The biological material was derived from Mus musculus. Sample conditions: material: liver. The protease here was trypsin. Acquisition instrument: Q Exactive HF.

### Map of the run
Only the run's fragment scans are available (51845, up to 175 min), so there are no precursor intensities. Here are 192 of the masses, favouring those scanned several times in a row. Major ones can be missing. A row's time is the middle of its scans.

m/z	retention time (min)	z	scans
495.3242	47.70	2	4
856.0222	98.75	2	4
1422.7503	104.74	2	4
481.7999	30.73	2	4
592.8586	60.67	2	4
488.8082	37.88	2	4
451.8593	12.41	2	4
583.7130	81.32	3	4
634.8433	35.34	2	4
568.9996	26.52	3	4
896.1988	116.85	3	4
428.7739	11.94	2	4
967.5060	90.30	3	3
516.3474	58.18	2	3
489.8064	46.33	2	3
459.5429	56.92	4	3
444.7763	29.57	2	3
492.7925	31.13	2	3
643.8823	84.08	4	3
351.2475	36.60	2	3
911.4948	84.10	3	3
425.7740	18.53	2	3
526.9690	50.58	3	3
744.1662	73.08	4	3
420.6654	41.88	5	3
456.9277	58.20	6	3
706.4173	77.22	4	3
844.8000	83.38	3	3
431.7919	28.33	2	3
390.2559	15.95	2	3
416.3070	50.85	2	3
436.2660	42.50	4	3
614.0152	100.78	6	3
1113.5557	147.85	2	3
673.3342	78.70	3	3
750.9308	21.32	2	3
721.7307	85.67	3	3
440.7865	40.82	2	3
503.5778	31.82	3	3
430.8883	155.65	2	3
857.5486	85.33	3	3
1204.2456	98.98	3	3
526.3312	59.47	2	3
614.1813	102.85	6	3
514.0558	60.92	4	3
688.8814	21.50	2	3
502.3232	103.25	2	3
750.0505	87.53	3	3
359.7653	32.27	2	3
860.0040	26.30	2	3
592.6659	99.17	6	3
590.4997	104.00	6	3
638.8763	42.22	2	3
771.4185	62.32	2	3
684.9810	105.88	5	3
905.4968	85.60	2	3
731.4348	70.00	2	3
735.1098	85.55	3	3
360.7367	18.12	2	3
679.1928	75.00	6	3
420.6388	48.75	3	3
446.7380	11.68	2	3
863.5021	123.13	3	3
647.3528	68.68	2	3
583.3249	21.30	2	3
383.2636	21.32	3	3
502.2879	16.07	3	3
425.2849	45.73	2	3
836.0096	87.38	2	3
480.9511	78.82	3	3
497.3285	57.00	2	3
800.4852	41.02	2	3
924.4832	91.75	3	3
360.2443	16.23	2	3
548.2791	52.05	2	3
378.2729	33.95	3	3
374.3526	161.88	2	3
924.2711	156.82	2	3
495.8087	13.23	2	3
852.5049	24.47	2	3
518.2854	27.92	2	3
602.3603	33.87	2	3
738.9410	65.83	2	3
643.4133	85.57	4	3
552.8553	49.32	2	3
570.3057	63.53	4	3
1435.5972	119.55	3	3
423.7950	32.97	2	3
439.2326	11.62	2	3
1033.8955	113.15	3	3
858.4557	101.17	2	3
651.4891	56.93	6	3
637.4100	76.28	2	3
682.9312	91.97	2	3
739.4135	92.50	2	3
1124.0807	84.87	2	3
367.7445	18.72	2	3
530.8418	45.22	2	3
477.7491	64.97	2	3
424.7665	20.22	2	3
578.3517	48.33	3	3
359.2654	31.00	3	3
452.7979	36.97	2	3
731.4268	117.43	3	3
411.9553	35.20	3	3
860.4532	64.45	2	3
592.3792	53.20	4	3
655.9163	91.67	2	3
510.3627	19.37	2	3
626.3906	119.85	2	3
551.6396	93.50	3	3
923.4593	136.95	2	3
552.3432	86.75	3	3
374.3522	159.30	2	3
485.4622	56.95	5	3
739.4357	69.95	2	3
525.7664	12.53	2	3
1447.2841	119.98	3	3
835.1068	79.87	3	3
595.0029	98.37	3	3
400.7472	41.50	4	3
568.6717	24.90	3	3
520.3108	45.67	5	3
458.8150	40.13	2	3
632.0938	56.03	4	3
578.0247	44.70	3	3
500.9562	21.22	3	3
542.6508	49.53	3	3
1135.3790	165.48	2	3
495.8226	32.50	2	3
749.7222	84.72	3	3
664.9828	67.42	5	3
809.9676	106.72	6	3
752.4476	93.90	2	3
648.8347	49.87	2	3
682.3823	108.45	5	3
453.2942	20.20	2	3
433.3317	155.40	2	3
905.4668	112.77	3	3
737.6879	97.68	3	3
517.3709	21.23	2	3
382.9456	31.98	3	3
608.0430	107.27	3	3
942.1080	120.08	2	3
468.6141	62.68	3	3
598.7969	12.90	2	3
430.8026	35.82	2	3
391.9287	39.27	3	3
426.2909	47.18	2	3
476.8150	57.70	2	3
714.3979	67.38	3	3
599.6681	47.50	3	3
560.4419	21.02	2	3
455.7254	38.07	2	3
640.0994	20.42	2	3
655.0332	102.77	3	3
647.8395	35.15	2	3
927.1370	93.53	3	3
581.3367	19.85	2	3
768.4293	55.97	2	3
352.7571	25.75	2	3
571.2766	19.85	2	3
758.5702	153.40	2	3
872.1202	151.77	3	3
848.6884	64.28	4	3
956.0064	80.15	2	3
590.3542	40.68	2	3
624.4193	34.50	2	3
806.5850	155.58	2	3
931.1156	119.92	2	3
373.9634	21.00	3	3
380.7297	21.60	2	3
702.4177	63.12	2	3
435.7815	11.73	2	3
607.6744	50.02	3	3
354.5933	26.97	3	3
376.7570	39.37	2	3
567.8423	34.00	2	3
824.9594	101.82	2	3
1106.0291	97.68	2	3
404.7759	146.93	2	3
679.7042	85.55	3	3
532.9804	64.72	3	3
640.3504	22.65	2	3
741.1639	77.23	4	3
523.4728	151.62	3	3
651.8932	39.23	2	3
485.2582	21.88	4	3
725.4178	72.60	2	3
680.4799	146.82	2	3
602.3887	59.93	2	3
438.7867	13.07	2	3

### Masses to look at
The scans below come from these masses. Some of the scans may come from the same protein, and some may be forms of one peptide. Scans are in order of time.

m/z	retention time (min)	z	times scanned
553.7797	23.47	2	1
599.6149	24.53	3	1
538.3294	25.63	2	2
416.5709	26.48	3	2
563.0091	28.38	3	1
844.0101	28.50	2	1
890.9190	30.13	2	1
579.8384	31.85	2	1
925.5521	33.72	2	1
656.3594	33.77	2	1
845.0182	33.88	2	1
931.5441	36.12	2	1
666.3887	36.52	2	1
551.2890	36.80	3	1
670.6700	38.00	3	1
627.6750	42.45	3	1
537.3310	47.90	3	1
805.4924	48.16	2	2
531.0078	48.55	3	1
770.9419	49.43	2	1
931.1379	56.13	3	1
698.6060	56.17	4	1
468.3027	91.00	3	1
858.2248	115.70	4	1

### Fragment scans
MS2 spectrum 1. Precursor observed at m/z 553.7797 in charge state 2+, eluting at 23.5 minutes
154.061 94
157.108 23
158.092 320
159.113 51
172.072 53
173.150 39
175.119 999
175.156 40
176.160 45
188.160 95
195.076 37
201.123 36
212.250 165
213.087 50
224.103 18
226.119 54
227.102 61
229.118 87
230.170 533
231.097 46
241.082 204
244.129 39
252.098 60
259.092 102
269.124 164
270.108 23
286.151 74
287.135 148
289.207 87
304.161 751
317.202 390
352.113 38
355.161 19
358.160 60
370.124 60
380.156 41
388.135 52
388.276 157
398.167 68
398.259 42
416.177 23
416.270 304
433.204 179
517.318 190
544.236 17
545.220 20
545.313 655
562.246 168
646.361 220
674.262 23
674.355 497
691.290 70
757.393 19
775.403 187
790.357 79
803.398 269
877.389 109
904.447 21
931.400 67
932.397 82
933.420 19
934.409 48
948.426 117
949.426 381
Fragment ions: 175.119 y1 +R, 304.161 y2 +E, 433.204 y3 +E, 562.246 y4 +E, 691.290 y5 +E, 790.357 y6 +V, 317.202 b1 +[+229.1629]-S, 416.270 b2 +V, 545.313 b3 +E, 674.355 b4 +E, 803.398 b5 +E, 157.108 y1-H2O, 158.092 y1-NH3, 286.151 y2-H2O, 287.135 y2-NH3, 416.177 y3-NH3, 544.236 y4-H2O, 545.220 y4-NH3, 674.262 y5-NH3, 398.259 b2-H2O, 289.207 a1, 388.276 a2, 517.318 a3, 646.361 a4, 775.403 a5, 201.123 internal VE-CO, 229.118 internal VE, 231.097 internal EE-CO, 241.082 internal EE-H2O, 259.092 internal EE, 358.160 internal VEE, 370.124 internal EEE-H2O, 388.135 internal EEE, 230.170 tag ion
First choice: [+229.1629]-SVEEEER (99%)

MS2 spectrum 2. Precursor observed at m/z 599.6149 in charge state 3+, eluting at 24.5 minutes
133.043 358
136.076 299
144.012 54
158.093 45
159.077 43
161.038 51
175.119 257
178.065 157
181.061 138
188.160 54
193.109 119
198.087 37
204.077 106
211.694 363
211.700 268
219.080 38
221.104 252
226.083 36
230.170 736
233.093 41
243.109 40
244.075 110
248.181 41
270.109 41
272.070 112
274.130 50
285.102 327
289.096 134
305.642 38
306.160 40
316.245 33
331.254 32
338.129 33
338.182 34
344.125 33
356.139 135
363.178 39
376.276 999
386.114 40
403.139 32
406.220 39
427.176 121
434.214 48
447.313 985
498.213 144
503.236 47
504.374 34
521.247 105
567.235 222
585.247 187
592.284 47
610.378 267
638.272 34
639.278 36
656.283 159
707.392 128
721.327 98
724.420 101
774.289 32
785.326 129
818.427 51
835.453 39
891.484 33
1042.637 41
Fragment ions: 376.276 y1 +K[+229.1629], 447.313 y2 +A, 610.378 y3 +Y, 724.420 y4 +N, 285.102 b2 +HM[+15.9949], 356.139 b3 +A, 427.176 b4 +A, 498.213 b5 +A, 585.247 b6 +S, 656.283 b7 +A, 785.326 b8 +E, 707.392 y4-NH3, 835.453 y5-NH3, 221.104 b2-CH4SO, 338.129 b3-H2O, 363.178 b4-CH4SO, 434.214 b5-CH4SO, 521.247 b6-CH4SO, 567.235 b6-H2O, 592.284 b7-CH4SO, 638.272 b7-H2O, 721.327 b8-CH4SO, 159.077 internal AS, 219.080 internal M[+15.9949]A, 243.109 internal QN, 289.096 internal C[+57.0215]Q, 403.139 internal C[+57.0215]QN, 133.043 imm. C(cam), 136.076 imm. Y, 230.170 tag ion
First choice: HM[+15.9949]AAASAEC[+57.0215]QNYAK[+229.1629] (98%)

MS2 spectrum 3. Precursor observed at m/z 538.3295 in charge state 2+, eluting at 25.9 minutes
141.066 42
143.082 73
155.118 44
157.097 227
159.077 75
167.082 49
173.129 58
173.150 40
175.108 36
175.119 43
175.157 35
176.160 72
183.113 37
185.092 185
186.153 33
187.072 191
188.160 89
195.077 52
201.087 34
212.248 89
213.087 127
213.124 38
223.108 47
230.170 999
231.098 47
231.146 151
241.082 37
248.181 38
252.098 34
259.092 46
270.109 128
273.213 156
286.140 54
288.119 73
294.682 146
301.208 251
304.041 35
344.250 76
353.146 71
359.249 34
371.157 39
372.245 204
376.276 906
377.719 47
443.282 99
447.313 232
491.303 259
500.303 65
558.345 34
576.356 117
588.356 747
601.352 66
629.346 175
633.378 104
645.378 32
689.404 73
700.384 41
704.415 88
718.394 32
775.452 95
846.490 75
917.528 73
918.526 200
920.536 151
Fragment ions: 376.276 y1 +K[+229.1629], 447.313 y2 +A, 576.356 y3 +E, 633.378 y4 +G, 704.415 y5 +A, 775.452 y6 +A, 301.208 b1 +[+229.1629]-A, 372.245 b2 +A, 443.282 b3 +A, 500.303 b4 +G, 629.346 b5 +E, 700.384 b6 +A, 359.249 y1-NH3, 558.345 y3-H2O, 273.213 a1, 344.250 a2, 601.352 a5, 230.170 tag ion
First choice: [+229.1629]-AAAGEAK[+229.1629] (99%)

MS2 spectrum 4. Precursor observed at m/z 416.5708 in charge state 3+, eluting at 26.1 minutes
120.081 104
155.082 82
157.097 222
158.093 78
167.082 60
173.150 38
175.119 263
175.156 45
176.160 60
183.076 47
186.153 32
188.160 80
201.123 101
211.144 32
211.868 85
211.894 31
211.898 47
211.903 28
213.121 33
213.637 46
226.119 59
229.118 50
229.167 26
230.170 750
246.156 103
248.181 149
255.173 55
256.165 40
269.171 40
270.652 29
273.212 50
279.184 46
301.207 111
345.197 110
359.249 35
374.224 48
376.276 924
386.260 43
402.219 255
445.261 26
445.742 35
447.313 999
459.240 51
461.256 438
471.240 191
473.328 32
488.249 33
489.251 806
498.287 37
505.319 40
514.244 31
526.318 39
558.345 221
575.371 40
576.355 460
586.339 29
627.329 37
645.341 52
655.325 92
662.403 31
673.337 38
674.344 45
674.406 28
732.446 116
Fragment ions: 376.276 y1 +K[+229.1629], 447.313 y2 +A, 575.371 y3 +Q, 662.403 y4 +S, 345.197 b1 +[+229.1629]-D, 402.219 b2 +G, 489.251 b3 +S, 673.337 b5 +PS, 359.249 y1-NH3, 558.345 y3-NH3, 471.240 b3-H2O, 655.325 b5-H2O, 374.224 a2, 461.256 a3, 645.341 a5, 230.170 tag ion
First choice: [+229.1629]-DGSPSQAK[+229.1629] (99%)

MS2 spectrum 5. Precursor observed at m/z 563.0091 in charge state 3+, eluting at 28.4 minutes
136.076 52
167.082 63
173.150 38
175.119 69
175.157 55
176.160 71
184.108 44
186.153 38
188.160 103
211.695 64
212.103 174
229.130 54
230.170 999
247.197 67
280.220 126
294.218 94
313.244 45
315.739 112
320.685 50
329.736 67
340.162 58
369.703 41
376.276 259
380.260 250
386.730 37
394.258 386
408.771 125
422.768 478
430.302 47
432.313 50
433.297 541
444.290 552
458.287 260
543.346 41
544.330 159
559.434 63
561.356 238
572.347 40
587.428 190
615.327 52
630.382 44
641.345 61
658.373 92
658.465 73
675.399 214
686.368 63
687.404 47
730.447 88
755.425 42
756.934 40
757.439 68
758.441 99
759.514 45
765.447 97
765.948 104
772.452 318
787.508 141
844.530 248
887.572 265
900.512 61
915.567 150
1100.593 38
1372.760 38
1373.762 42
Fragment ions: 376.276 y1 +K[+229.1629], 433.297 y2 +G, 561.356 y3 +Q, 675.399 y4 +N, 772.452 y5 +P, 386.730 y5^2+, 900.512 y7 +GA, 1100.593 y9 +AE, 587.428 b1 +[+229.1629]-K[+229.1629], 294.218 b1^2+, 658.465 b2 +A, 329.736 b2^2+, 787.508 b3 +E, 394.258 b3^2+, 844.530 b4 +G, 422.768 b4^2+, 915.567 b5 +A, 458.287 b5^2+, 543.346 y3-H2O, 544.330 y3-NH3, 658.373 y4-NH3, 755.425 y5-NH3, 559.434 a1, 759.514 a3, 887.572 a5, 184.108 internal PN-CO, 212.103 internal PN, 340.162 internal PNQ, 230.170 tag ion
First choice: [+229.1629]-K[+229.1629]AEGAPNQGK[+229.1629] (99%)

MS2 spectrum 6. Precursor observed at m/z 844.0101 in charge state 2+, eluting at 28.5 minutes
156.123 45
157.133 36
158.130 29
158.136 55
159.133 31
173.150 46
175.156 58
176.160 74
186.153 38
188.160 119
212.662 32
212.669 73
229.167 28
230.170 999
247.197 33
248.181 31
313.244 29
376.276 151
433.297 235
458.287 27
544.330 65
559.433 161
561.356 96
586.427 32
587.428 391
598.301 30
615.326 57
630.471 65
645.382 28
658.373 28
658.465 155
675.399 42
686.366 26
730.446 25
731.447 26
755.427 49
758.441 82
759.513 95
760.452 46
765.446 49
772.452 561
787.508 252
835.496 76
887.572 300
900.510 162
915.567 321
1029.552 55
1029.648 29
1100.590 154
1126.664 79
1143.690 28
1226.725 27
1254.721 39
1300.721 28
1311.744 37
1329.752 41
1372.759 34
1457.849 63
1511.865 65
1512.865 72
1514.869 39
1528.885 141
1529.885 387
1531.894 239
Same neutral mass as scan 5, in a different charge state and at about the same time. Shared peaks include scan 5's b5^2+, y1, y2, y3, y4, y5, y7 and y9.
Fragment ions: 376.276 y1 +K[+229.1629], 433.297 y2 +G, 561.356 y3 +Q, 675.399 y4 +N, 772.452 y5 +P, 900.510 y7 +GA, 1029.552 y8 +E, 1100.590 y9 +A, 587.428 b1 +[+229.1629]-K[+229.1629], 658.465 b2 +A, 787.508 b3 +E, 915.567 b5 +GA, 458.287 b5^2+, 1126.664 b7 +PN, 1254.721 b8 +Q, 1311.744 b9 +G, 544.330 y3-NH3, 658.373 y4-NH3, 755.427 y5-NH3, 559.433 a1, 630.471 a2, 759.513 a3, 887.572 a5, 1226.725 a8, 835.496 prec-NH3^2+, 230.170 tag ion
First choice: [+229.1629]-K[+229.1629]AEGAPNQGK[+229.1629] (99%)

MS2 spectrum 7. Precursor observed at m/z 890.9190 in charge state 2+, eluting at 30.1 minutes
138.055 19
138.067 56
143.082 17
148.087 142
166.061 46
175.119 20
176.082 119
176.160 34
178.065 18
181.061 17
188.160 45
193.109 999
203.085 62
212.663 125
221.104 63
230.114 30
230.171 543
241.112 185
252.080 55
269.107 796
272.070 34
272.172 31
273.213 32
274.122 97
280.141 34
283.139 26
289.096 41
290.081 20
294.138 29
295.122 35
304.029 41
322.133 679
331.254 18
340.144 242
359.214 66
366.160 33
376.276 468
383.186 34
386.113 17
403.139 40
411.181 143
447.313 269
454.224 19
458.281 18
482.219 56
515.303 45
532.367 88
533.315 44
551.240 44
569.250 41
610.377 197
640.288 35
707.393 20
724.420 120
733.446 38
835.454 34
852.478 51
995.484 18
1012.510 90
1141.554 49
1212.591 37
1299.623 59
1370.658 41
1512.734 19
Compared with scan 2, this peptide measures about 16.00 Da lighter. Recurring here: scan 2's y1, y2, y3 and y4. Shifted by that mass: that scan's b2 to 269.107, b3 to 340.144, b4 to 411.181, b5 to 482.219, b6 to 569.250.
Fragment ions: 376.276 y1 +K[+229.1629], 447.313 y2 +A, 610.377 y3 +Y, 724.420 y4 +N, 852.478 y5 +Q, 1012.510 y6 +C[+57.0215], 1141.554 y7 +E, 1212.591 y8 +A, 1299.623 y9 +S, 1370.658 y10 +A, 1512.734 y12 +AA, 269.107 b2 +HM, 340.144 b3 +A, 411.181 b4 +A, 482.219 b5 +A, 569.250 b6 +S, 640.288 b7 +A, 707.393 y4-NH3, 835.454 y5-NH3, 995.484 y6-NH3, 322.133 b3-H2O, 551.240 b6-H2O, 241.112 a2, 383.186 a4, 454.224 a5, 143.082 internal AA, 203.085 internal MA, 230.114 internal AAS, 272.070 internal EC[+57.0215]-H2O, 274.122 internal MAA, 289.096 internal C[+57.0215]Q, 290.081 internal EC[+57.0215], 403.139 internal C[+57.0215]QN, 230.171 tag ion
First choice: HMAAASAEC[+57.0215]QNYAK[+229.1629] (99%)

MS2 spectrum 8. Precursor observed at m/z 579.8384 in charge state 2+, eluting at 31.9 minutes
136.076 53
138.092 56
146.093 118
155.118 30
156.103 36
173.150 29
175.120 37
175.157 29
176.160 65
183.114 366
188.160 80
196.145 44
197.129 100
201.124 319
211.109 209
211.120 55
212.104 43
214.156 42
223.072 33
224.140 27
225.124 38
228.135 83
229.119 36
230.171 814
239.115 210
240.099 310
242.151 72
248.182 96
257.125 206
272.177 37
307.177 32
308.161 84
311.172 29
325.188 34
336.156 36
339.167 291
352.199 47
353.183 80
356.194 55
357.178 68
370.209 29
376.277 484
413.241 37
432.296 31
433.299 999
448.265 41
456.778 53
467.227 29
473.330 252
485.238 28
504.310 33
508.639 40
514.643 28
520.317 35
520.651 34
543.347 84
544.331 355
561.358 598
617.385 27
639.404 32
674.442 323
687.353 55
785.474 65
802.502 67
Fragment ions: 376.277 y1 +K[+229.1629], 433.299 y2 +G, 561.358 y3 +Q, 674.442 y4 +L, 802.502 y5 +Q, 229.119 b2 +EV, 357.178 b3 +Q, 485.238 b4 +Q, 543.347 y3-H2O, 544.331 y3-NH3, 785.474 y5-NH3, 211.109 b2-H2O, 339.167 b3-H2O, 467.227 b4-H2O, 201.124 a2, 214.156 internal QL-CO, 228.135 internal VQ, 242.151 internal QL, 257.125 internal QQ, 356.194 internal VQQ, 370.209 internal QQL, 230.171 tag ion
First choice: EVQQLQGK[+229.1629] (99%)

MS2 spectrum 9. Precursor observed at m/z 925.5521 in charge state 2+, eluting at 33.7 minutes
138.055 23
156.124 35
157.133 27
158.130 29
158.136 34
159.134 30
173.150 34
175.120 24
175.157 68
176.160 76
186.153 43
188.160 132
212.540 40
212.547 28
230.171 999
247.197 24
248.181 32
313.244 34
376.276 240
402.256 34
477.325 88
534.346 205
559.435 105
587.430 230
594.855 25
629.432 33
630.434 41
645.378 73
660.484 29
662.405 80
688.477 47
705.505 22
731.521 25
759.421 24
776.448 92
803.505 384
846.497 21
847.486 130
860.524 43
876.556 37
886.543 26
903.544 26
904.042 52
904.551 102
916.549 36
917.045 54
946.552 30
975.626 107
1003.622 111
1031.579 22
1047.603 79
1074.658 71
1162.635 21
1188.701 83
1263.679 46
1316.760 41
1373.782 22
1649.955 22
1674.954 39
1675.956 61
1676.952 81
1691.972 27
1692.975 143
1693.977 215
Fragment ions: 376.276 y1 +K[+229.1629], 477.325 y2 +T, 534.346 y3 +G, 662.405 y4 +Q, 776.448 y5 +N, 847.486 y6 +A, 946.552 y7 +V, 1047.603 y8 +T, 1162.635 y9 +D, 1263.679 y10 +T, 587.430 b1 +[+229.1629]-K[+229.1629], 688.477 b2 +T, 803.505 b3 +D, 904.551 b4 +T, 1003.622 b5 +V, 1074.658 b6 +A, 1188.701 b7 +N, 594.855 b7^2+, 1316.760 b8 +Q, 1373.782 b9 +G, 645.378 y4-NH3, 759.421 y5-NH3, 886.543 b4-H2O, 559.435 a1, 660.484 a2, 876.556 a4, 975.626 a5, 916.549 prec-H2O^2+, 917.045 prec-NH3^2+, 230.171 tag ion
First choice: [+229.1629]-K[+229.1629]TDTVANQGTK[+229.1629] (99%)

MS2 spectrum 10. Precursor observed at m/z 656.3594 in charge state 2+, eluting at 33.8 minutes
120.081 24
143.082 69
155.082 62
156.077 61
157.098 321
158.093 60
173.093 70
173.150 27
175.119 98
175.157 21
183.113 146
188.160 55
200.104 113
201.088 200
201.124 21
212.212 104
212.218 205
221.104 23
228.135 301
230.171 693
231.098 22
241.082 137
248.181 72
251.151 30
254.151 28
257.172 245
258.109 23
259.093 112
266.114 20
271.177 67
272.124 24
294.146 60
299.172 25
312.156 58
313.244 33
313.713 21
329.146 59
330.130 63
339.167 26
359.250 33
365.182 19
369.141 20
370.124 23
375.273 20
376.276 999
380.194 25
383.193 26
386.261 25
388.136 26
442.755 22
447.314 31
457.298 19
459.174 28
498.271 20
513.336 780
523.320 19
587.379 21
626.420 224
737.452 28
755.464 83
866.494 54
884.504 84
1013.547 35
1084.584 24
Fragment ions: 376.276 y1 +K[+229.1629], 513.336 y2 +H, 626.420 y3 +L, 755.464 y4 +E, 884.504 y5 +E, 442.755 y5^2+, 1013.547 y6 +E, 1084.584 y7 +A, 157.098 b2 +VG, 228.135 b3 +A, 299.172 b4 +A, 359.250 y1-NH3, 737.452 y4-H2O, 866.494 y5-H2O, 498.271 y6-H2O^2+, 271.177 a4, 143.082 internal AA, 173.093 internal AE-CO, 200.104 internal GAA, 201.088 internal AE, 231.098 internal EE-CO, 241.082 internal EE-H2O, 251.151 internal LH, 259.093 internal EE, 272.124 internal AAE, 329.146 internal GAAE, 330.130 internal AEE, 370.124 internal EEE-H2O, 380.194 internal ELH, 388.136 internal EEE, 459.174 internal AEEE, 230.171 tag ion
First choice: VGAAEEELHK[+229.1629] (99%)

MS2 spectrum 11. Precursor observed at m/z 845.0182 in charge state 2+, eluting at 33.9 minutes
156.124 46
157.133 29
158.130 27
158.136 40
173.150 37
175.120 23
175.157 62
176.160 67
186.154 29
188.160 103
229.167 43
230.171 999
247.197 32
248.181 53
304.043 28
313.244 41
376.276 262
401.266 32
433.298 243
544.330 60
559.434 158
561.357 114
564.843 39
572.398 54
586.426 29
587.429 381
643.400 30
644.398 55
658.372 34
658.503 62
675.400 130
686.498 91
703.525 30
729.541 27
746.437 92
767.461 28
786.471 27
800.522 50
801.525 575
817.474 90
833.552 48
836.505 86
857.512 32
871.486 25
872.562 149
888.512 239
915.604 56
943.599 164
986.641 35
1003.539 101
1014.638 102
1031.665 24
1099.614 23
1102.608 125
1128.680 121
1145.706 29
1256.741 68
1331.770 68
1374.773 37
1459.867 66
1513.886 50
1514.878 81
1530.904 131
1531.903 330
Fragment ions: 376.276 y1 +K[+229.1629], 433.298 y2 +G, 561.357 y3 +Q, 675.400 y4 +N, 746.437 y5 +A, 817.474 y6 +A, 888.512 y7 +A, 1003.539 y8 +D, 1102.608 y9 +V, 587.429 b1 +[+229.1629]-K[+229.1629], 686.498 b2 +V, 801.525 b3 +D, 872.562 b4 +A, 943.599 b5 +A, 1014.638 b6 +A, 1128.680 b7 +N, 564.843 b7^2+, 1256.741 b8 +Q, 544.330 y3-NH3, 658.372 y4-NH3, 871.486 y7-NH3, 559.434 a1, 658.503 a2, 915.604 a5, 986.641 a6, 836.505 prec-NH3^2+, 230.171 tag ion
First choice: [+229.1629]-K[+229.1629]VDAAANQGK[+229.1629] (99%)

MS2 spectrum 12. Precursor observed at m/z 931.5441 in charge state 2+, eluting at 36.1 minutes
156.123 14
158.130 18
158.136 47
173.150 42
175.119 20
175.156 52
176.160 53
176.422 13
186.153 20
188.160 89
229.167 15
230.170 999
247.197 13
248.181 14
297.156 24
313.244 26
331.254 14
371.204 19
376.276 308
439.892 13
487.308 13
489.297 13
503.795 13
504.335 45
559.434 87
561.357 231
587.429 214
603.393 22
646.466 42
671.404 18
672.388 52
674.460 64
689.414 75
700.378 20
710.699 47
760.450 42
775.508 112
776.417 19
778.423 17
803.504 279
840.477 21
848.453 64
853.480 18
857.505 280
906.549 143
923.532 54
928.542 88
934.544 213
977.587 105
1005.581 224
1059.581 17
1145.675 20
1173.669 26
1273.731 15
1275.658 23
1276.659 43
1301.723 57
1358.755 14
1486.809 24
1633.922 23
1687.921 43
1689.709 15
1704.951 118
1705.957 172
Fragment ions: 376.276 y1 +K[+229.1629], 504.335 y2 +Q, 561.357 y3 +G, 689.414 y4 +Q, 760.450 y5 +A, 857.505 y6 +P, 928.542 y7 +A, 1059.581 y8 +M, 1275.658 y10 +SE, 587.429 b1 +[+229.1629]-K[+229.1629], 674.460 b2 +S, 803.504 b3 +E, 934.544 b4 +M, 1005.581 b5 +A, 1173.669 b7 +PA, 1301.723 b8 +Q, 1358.755 b9 +G, 1486.809 b10 +Q, 487.308 y2-NH3, 671.404 y4-H2O, 672.388 y4-NH3, 840.477 y6-NH3, 559.434 a1, 646.466 a2, 775.508 a3, 906.549 a4, 977.587 a5, 1145.675 a7, 1273.731 a8, 297.156 internal PAQ, 230.170 tag ion
First choice: [+229.1629]-K[+229.1629]SEMAPAQGQK[+229.1629] (99%)

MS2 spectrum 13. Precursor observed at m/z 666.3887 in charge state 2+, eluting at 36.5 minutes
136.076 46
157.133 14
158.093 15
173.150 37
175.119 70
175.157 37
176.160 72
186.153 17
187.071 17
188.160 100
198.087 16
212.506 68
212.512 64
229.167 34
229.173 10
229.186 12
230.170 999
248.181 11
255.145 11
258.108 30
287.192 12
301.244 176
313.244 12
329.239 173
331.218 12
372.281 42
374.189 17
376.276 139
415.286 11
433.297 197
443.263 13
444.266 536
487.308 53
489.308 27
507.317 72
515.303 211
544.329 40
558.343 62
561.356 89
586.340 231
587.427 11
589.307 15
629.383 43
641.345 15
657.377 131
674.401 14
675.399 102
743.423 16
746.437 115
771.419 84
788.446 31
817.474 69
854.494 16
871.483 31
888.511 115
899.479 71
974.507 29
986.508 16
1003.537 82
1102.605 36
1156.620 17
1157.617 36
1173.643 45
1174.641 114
Compared with scan 11, this peptide measures about 357.26 Da lighter. Recurring here: that scan's y1, y2, y3, y4, y5, y6, y7 and y8. Moved by the same mass: scan 11's b2 to 329.239 (b1 here), b3 to 444.266 (b2 here), b4 to 515.303 (b3 here), b5 to 586.340 (b4 here), b6 to 657.377 (b5 here).
Fragment ions: 376.276 y1 +K[+229.1629], 433.297 y2 +G, 561.356 y3 +Q, 675.399 y4 +N, 746.437 y5 +A, 817.474 y6 +A, 888.511 y7 +A, 1003.537 y8 +D, 329.239 b1 +[+229.1629]-V, 444.266 b2 +D, 515.303 b3 +A, 586.340 b4 +A, 657.377 b5 +A, 771.419 b6 +N, 899.479 b7 +Q, 415.286 y2-H2O, 544.329 y3-NH3, 871.483 y7-NH3, 986.508 y8-NH3, 301.244 a1, 487.308 a3, 558.343 a4, 629.383 a5, 743.423 a6, 187.071 internal DA, 258.108 internal DAA, 230.170 tag ion
First choice: [+229.1629]-VDAAANQGK[+229.1629] (99%)

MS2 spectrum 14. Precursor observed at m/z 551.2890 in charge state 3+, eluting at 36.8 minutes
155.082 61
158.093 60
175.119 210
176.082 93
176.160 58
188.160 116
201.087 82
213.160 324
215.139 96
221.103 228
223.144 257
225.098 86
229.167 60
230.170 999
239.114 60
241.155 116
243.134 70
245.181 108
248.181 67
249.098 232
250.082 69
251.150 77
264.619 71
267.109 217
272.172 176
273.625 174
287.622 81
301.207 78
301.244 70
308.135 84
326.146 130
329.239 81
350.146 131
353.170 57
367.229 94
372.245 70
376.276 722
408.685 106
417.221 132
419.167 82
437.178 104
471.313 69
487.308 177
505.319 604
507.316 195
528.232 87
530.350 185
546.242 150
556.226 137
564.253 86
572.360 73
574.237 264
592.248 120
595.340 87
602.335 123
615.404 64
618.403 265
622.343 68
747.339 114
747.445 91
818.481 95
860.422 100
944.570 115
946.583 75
Fragment ions: 376.276 y1 +K[+229.1629], 505.319 y2 +E, 618.403 y3 +L, 747.445 y4 +E, 818.481 y5 +A, 267.109 b2 +EH, 592.248 b5 +TSH, 353.170 b6^2+ +L, 487.308 y2-H2O, 249.098 b2-H2O, 350.146 b3-H2O, 437.178 b4-H2O, 574.237 b5-H2O, 287.622 b5-H2O^2+, 408.685 b7-H2O^2+, 239.114 a2, 564.253 a5, 308.135 internal HTS-H2O, 326.146 internal HTS, 230.170 tag ion
First choice: EHTSHLEAELEK[+229.1629] (99%)

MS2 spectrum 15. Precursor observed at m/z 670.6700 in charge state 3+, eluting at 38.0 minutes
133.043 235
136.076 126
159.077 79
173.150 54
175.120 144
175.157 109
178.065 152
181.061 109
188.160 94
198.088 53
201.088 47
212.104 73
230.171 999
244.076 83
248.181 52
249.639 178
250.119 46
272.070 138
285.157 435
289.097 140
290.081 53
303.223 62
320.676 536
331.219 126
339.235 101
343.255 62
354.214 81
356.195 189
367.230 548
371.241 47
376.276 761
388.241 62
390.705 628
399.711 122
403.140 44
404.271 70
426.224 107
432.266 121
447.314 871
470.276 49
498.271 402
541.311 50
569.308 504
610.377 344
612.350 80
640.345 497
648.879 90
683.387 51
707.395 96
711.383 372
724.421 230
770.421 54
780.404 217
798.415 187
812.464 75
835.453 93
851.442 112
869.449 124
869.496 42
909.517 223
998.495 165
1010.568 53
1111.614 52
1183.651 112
Against scan 7, the neutral mass is about 229.16 Da heavier. The peaks in common include that scan's y1, y2, y3 and y4. Shifted by that mass: scan 7's b2 to 498.271, b3 to 569.308, b4 to 640.345, b5 to 711.383, b6 to 798.415.
Fragment ions: 376.276 y1 +K[+229.1629], 447.314 y2 +A, 610.377 y3 +Y, 724.421 y4 +N, 367.230 b1 +[+229.1629]-H, 498.271 b2 +M, 249.639 b2^2+, 569.308 b3 +A, 285.157 b3^2+, 640.345 b4 +A, 320.676 b4^2+, 711.383 b5 +A, 356.195 b5^2+, 798.415 b6 +S, 399.711 b6^2+, 869.449 b7 +A, 998.495 b8 +E, 707.395 y4-NH3, 835.453 y5-NH3, 780.404 b6-H2O, 390.705 b6-H2O^2+, 851.442 b7-H2O, 426.224 b7-H2O^2+, 339.235 a1, 470.276 a2, 541.311 a3, 612.350 a4, 683.387 a5, 770.421 a6, 159.077 internal AS, 201.088 internal AE, 272.070 internal EC[+57.0215]-H2O, 289.097 internal C[+57.0215]Q, 290.081 internal EC[+57.0215], 403.140 internal C[+57.0215]QN, 133.043 imm. C(cam), 136.076 imm. Y, 230.171 tag ion
First choice: [+229.1629]-HMAAASAEC[+57.0215]QNYAK[+229.1629] (99%)

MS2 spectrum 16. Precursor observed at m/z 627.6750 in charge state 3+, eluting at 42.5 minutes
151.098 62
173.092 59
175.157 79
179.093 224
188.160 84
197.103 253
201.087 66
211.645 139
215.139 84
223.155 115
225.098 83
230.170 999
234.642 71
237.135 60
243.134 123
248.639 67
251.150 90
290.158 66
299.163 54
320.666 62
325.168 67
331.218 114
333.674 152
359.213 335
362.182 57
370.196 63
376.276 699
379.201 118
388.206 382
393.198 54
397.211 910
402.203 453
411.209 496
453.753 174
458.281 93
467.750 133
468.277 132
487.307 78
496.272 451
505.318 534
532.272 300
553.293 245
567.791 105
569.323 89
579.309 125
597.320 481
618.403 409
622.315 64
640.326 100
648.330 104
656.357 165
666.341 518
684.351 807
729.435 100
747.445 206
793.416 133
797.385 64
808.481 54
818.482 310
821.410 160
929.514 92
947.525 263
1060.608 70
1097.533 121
Compared with scan 14, the neutral mass is about 229.16 Da heavier. Recurring here: that scan's y1, y2, y3, y4 and y5. Moved by the same mass, divided by the ion's charge: that scan's b2 to 496.272, b5 to 821.410, b6^2+ to 467.750.
Fragment ions: 376.276 y1 +K[+229.1629], 505.318 y2 +E, 618.403 y3 +L, 747.445 y4 +E, 818.482 y5 +A, 947.525 y6 +E, 1060.608 y7 +L, 359.213 b1 +[+229.1629]-E, 496.272 b2 +H, 248.639 b2^2+, 597.320 b3 +T, 299.163 b3^2+, 684.351 b4 +S, 821.410 b5 +H, 411.209 b5^2+, 467.750 b6^2+ +L, 532.272 b7^2+ +E, 567.791 b8^2+ +A, 487.307 y2-H2O, 729.435 y4-H2O, 929.514 y6-H2O, 579.309 b3-H2O, 290.158 b3-H2O^2+, 666.341 b4-H2O, 333.674 b4-H2O^2+, 402.203 b5-H2O^2+, 331.218 a1, 468.277 a2, 569.323 a3, 656.357 a4, 793.416 a5, 173.092 internal EA-CO, 197.103 internal SH-CO, 201.087 internal EA, 215.139 internal LE-CO, 223.155 internal HL-CO, 225.098 internal SH, 243.134 internal LE, 251.150 internal HL, 230.170 tag ion
First choice: [+229.1629]-EHTSHLEAELEK[+229.1629] (99%)

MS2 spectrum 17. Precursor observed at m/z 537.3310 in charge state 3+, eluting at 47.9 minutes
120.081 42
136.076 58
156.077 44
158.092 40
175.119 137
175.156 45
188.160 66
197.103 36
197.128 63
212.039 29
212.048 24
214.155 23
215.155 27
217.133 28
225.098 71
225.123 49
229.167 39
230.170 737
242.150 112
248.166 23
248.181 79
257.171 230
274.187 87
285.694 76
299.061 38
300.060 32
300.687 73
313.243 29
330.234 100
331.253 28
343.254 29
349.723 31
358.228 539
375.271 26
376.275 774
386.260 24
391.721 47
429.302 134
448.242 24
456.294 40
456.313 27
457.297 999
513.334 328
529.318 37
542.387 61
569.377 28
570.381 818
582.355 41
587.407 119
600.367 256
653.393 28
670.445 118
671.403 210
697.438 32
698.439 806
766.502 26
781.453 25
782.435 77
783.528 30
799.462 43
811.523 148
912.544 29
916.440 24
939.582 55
Fragment ions: 376.275 y1 +K[+229.1629], 513.334 y2 +H, 257.171 y2^2+, 600.367 y3 +S, 300.687 y3^2+, 671.403 y4 +A, 799.462 y5 +Q, 912.544 y6 +L, 358.228 b1 +[+229.1629]-Q, 457.297 b2 +V, 570.381 b3 +L, 698.439 b4 +Q, 811.523 b5 +L, 939.582 b6 +Q, 582.355 y3-H2O, 653.393 y4-H2O, 781.453 y5-H2O, 782.435 y5-NH3, 391.721 y5-NH3^2+, 330.234 a1, 429.302 a2, 542.387 a3, 670.445 a4, 783.528 a5, 197.103 internal SH-CO, 214.155 internal LQ-CO, 225.098 internal SH, 242.150 internal LQ, 230.170 tag ion
First choice: [+229.1629]-QVLQLQASHK[+229.1629] (99%)

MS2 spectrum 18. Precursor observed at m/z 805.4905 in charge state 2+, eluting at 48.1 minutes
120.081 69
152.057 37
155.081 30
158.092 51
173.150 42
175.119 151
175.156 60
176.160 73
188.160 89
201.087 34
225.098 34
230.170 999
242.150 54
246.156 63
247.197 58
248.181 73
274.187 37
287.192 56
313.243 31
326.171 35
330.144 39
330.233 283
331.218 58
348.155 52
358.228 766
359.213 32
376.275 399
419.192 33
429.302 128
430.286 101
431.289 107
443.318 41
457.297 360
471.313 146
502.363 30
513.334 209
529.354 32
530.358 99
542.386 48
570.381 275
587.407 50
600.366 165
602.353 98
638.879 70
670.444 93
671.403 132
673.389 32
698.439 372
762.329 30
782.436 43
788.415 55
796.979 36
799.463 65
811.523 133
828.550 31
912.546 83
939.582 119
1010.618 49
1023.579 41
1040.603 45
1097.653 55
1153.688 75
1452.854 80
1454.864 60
Same neutral mass as scan 17, at another charge and at about the same time. Recurring here: scan 17's b5, b6, y1, y2, y3, y4, y5 and y6.
Fragment ions: 376.275 y1 +K[+229.1629], 513.334 y2 +H, 600.366 y3 +S, 671.403 y4 +A, 799.463 y5 +Q, 912.546 y6 +L, 1040.603 y7 +Q, 1153.688 y8 +L, 358.228 b1 +[+229.1629]-Q, 457.297 b2 +V, 570.381 b3 +L, 698.439 b4 +Q, 811.523 b5 +L, 939.582 b6 +Q, 1010.618 b7 +A, 1097.653 b8 +S, 782.436 y5-NH3, 1023.579 y7-NH3, 330.233 a1, 429.302 a2, 542.386 a3, 670.444 a4, 796.979 prec-NH3^2+, 225.098 internal SH, 242.150 internal LQ, 230.170 tag ion
First choice: [+229.1629]-QVLQLQASHK[+229.1629] (99%)

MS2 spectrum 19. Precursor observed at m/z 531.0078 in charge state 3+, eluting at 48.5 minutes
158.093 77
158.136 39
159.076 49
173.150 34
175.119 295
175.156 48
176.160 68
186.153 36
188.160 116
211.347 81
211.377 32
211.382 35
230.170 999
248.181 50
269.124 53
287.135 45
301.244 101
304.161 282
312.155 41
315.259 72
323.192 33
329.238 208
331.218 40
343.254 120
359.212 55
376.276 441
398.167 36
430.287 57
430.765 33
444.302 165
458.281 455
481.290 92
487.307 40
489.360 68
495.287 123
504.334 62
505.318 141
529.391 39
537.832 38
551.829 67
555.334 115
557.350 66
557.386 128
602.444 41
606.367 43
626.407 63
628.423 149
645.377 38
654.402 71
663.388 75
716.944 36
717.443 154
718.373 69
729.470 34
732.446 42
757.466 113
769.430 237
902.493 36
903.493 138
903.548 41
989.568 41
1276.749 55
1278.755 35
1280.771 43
Fragment ions: 376.276 y1 +K[+229.1629], 489.360 y2 +L, 602.444 y3 +L, 359.212 b1 +[+229.1629]-E, 430.765 b4^2+ +K[+229.1629]GS, 989.568 b5 +E, 495.287 b5^2+, 551.829 b6^2+ +L, 331.218 a1, 230.170 tag ion
First choice: [+229.1629]-EK[+229.1629]GSELLK[+229.1629] (90%)

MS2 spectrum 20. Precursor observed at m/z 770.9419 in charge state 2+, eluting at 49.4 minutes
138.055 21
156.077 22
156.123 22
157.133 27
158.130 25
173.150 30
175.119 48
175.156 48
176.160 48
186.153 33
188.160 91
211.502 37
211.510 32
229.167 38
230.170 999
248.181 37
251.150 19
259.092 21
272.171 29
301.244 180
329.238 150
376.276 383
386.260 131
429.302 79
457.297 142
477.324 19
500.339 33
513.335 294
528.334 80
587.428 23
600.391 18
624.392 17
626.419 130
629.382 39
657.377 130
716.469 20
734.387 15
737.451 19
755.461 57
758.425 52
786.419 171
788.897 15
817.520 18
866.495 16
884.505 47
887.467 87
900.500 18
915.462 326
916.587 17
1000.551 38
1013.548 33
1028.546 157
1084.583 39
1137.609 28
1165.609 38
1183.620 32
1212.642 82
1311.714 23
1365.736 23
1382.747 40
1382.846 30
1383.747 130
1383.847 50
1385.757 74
Compared with scan 10, the neutral mass is about 229.16 Da heavier. Shared peaks include scan 10's y1, y2, y3, y4, y5, y6 and y7. Moved by the same mass: scan 10's b2 to 386.260, b3 to 457.297, b4 to 528.334.
Fragment ions: 376.276 y1 +K[+229.1629], 513.335 y2 +H, 626.419 y3 +L, 755.461 y4 +E, 884.505 y5 +E, 1013.548 y6 +E, 1084.583 y7 +A, 1212.642 y9 +GA, 329.238 b1 +[+229.1629]-V, 386.260 b2 +G, 457.297 b3 +A, 528.334 b4 +A, 657.377 b5 +E, 786.419 b6 +E, 915.462 b7 +E, 1028.546 b8 +L, 1165.609 b9 +H, 737.451 y4-H2O, 866.495 y5-H2O, 1137.609 y8-H2O, 301.244 a1, 429.302 a3, 500.339 a4, 629.382 a5, 758.425 a6, 887.467 a7, 1000.551 a8, 251.150 internal LH, 259.092 internal EE, 230.170 tag ion
First choice: [+229.1629]-VGAAEEELHK[+229.1629] (99%)

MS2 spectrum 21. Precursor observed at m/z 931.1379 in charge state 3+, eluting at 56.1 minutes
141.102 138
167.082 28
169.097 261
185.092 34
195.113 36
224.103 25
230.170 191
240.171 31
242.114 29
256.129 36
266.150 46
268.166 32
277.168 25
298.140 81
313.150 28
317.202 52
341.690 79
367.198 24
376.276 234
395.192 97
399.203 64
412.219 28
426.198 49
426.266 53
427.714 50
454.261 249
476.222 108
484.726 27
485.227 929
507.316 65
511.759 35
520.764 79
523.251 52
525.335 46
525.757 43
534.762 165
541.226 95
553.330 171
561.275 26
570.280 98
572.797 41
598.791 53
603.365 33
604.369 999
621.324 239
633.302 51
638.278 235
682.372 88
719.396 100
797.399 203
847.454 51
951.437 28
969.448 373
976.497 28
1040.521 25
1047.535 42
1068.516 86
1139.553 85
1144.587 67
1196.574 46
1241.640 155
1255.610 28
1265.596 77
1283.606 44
Fragment ions: 376.276 y1 +K[+229.1629], 507.316 y2 +M, 604.369 y3 +P, 719.396 y4 +D, 847.454 y5 +Q, 976.497 y6 +E, 1047.535 y7 +A, 1144.587 y8 +P, 572.797 y8^2+, 1241.640 y9 +P, 621.324 y9^2+, 317.202 b1 +[+229.1629]-S, 454.261 b2 +H, 553.330 b3 +V, 277.168 b3^2+, 682.372 b4 +E, 341.690 b4^2+, 797.399 b5 +D, 399.203 b5^2+, 427.714 b6^2+ +G, 969.448 b7 +D, 485.227 b7^2+, 1068.516 b8 +V, 534.762 b8^2+, 1139.553 b9 +A, 570.280 b9^2+, 1196.574 b10 +G, 598.791 b10^2+, 1283.606 b11 +S, 268.166 b3-H2O^2+, 951.437 b7-H2O, 476.222 b7-H2O^2+, 525.757 b8-H2O^2+, 561.275 b9-H2O^2+, 1265.596 b11-H2O, 633.302 b11-H2O^2+, 426.266 a2, 525.335 a3, 1040.521 a8, 1255.610 a11, 141.102 internal PA-CO, 167.082 internal SP-H2O, 169.097 internal PA, 185.092 internal SP, 195.113 internal PP, 224.103 internal GSP-H2O, 242.114 internal GSP, 256.129 internal SPA, 266.150 internal PPA, 298.140 internal PAE, 313.150 internal AGSP, 395.192 internal PPAE, 426.198 internal PAEQ, 523.251 internal PPAEQ, 541.226 internal PAEQD, 638.278 internal PPAEQD, 230.170 tag ion
First choice: [+229.1629]-SHVEDGDVAGSPAVPPAEQDPMK[+229.1629] (99%)

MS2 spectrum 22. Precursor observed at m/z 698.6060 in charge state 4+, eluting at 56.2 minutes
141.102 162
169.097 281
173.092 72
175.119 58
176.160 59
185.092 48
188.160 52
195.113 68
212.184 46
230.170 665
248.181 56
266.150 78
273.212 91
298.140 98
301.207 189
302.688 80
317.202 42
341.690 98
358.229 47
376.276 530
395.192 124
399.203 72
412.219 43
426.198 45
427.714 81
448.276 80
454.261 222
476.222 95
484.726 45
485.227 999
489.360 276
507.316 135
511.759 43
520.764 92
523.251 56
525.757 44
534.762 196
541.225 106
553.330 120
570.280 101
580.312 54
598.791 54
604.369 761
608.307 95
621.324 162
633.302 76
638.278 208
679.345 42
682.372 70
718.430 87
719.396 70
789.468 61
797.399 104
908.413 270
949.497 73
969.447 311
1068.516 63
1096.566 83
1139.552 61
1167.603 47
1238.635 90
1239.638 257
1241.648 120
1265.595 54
Same neutral mass as scan 21, at another charge and at about the same time. Recurring here: that scan's b9^2+, b10^2+, y1, y2, y3, y4, y9 and y9^2+.
Fragment ions: 376.276 y1 +K[+229.1629], 507.316 y2 +M, 604.369 y3 +P, 302.688 y3^2+, 719.396 y4 +D, 1241.648 y9, 621.324 y9^2+, 317.202 b1 +[+229.1629]-S, 454.261 b2 +H, 553.330 b3 +V, 682.372 b4 +E, 341.690 b4^2+, 797.399 b5 +D, 399.203 b5^2+, 427.714 b6^2+ +G, 969.447 b7 +D, 485.227 b7^2+, 1068.516 b8 +V, 534.762 b8^2+, 1139.552 b9 +A, 570.280 b9^2+, 598.791 b10^2+ +G, 476.222 b7-H2O^2+, 525.757 b8-H2O^2+, 1265.595 b11-H2O, 633.302 b11-H2O^2+, 141.102 internal PA-CO, 169.097 internal PA, 185.092 internal SP, 195.113 internal PP, 266.150 internal PPA, 298.140 internal PAE, 395.192 internal PPAE, 426.198 internal PAEQ, 523.251 internal PPAEQ, 541.225 internal PAEQD, 638.278 internal PPAEQD, 230.170 tag ion
First choice: [+229.1629]-SHVEDGDVAGSPAVPPAEQDPMK[+229.1629] (99%)

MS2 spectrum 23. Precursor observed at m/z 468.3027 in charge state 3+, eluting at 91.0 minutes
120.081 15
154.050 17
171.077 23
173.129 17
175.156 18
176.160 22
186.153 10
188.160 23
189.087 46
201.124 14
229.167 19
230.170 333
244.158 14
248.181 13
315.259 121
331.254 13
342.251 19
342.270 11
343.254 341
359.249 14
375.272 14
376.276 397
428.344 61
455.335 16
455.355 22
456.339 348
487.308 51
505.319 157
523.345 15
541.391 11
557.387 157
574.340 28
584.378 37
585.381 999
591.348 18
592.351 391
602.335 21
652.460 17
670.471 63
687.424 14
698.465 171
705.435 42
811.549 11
Fragment ions: 376.276 y1 +K[+229.1629], 505.319 y2 +E, 592.351 y3 +S, 705.435 y4 +L, 343.254 b1 +[+229.1629]-L, 456.339 b2 +I, 585.381 b3 +E, 698.465 b4 +I, 811.549 b5 +L, 359.249 y1-NH3, 487.308 y2-H2O, 244.158 y2-H2O^2+, 574.340 y3-H2O, 687.424 y4-H2O, 315.259 a1, 428.344 a2, 557.387 a3, 670.471 a4, 173.129 internal LS-CO, 201.124 internal LS, 230.170 tag ion
First choice: [+229.1629]-LIEILSEK[+229.1629] (99%)

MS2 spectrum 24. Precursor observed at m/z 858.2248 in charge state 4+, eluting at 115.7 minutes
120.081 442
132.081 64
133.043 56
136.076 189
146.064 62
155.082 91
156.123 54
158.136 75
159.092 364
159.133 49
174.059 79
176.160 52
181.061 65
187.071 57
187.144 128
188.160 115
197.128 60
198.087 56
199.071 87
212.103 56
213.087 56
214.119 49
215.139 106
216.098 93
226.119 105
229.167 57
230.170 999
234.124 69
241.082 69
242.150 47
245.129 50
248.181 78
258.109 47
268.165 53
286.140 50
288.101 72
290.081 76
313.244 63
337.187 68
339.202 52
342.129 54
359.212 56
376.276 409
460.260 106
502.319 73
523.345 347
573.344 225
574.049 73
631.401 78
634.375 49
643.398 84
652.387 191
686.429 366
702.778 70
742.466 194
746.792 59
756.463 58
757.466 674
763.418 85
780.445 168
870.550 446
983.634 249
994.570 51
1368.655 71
Fragment ions: 376.276 y1 +K[+229.1629], 523.345 y2 +F, 652.387 y3 +E, 780.445 y4 +Q, 359.212 b1 +[+229.1629]-E, 460.260 b2 +T, 573.344 b3 +L, 686.429 b4 +L, 757.466 b5 +A, 870.550 b6 +L, 983.634 b7 +L, 994.570 b17^2+, 634.375 y3-H2O, 763.418 y4-NH3, 155.082 internal PG, 187.144 internal TL-CO, 197.128 internal TL-H2O, 215.139 internal TL, 242.150 internal LQ, 258.109 internal QE, 268.165 internal LPG, 120.081 imm. F, 136.076 imm. Y, 159.092 imm. W, 230.170 tag ion
First choice: [+229.1629]-ETLLALLPGLSISAHQNYAEWLQEFK[+229.1629] (90%)

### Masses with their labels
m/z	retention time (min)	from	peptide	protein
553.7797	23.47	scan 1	[+229.1629]-SVEEEER	Rrbp1
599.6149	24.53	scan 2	HM[+15.9949]AAASAEC[+57.0215]QNYAK[+229.1629]	Rrbp1
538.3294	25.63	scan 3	[+229.1629]-AAAGEAK[+229.1629]	Rrbp1
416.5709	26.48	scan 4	[+229.1629]-DGSPSQAK[+229.1629]	Rrbp1
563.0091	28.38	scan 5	[+229.1629]-K[+229.1629]AEGAPNQGK[+229.1629]	Rrbp1
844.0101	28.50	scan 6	[+229.1629]-K[+229.1629]AEGAPNQGK[+229.1629]	Rrbp1
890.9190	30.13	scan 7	HMAAASAEC[+57.0215]QNYAK[+229.1629]	Rrbp1
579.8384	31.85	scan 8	EVQQLQGK[+229.1629]	Rrbp1
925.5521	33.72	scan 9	[+229.1629]-K[+229.1629]TDTVANQGTK[+229.1629]	Rrbp1
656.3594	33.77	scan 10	VGAAEEELHK[+229.1629]	Rrbp1
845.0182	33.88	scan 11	[+229.1629]-K[+229.1629]VDAAANQGK[+229.1629]	Rrbp1
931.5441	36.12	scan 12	[+229.1629]-K[+229.1629]SEMAPAQGQK[+229.1629]	Rrbp1
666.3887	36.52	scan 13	[+229.1629]-VDAAANQGK[+229.1629]	Rrbp1
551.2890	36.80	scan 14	EHTSHLEAELEK[+229.1629]	Rrbp1
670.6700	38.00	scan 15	[+229.1629]-HMAAASAEC[+57.0215]QNYAK[+229.1629]	Rrbp1
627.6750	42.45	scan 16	[+229.1629]-EHTSHLEAELEK[+229.1629]	Rrbp1
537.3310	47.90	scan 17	[+229.1629]-QVLQLQASHK[+229.1629]	Rrbp1
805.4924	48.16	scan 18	[+229.1629]-QVLQLQASHK[+229.1629]	Rrbp1
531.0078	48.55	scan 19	[+229.1629]-EK[+229.1629]GSELLK[+229.1629]	Rrbp1
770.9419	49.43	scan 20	[+229.1629]-VGAAEEELHK[+229.1629]	Rrbp1
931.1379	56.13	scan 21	[+229.1629]-SHVEDGDVAGSPAVPPAEQDPMK[+229.1629]	Rrbp1
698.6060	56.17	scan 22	[+229.1629]-SHVEDGDVAGSPAVPPAEQDPMK[+229.1629]	Rrbp1
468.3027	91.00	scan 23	[+229.1629]-LIEILSEK[+229.1629]	Rrbp1
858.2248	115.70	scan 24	[+229.1629]-ETLLALLPGLSISAHQNYAEWLQEFK[+229.1629]	Rrbp1

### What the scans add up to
- Scans 1, 2, 3, 4, 5, 6, 7, 8, 9, 10, 11, 12, 13, 14, 15, 16, 17, 18, 19, 20, 21, 22, 23 and 24: 17 peptides of Ribosome-binding protein 1 (Rrbp1, Q99PL5). These scans cover residues 742-752, 772-781, 784-812, 873-880, 940-946, 975-982, 1068-1077, 1265-1298, 1347-1353, 1359-1368, 1395-1420 and 1462-1484 of its 1605 residues.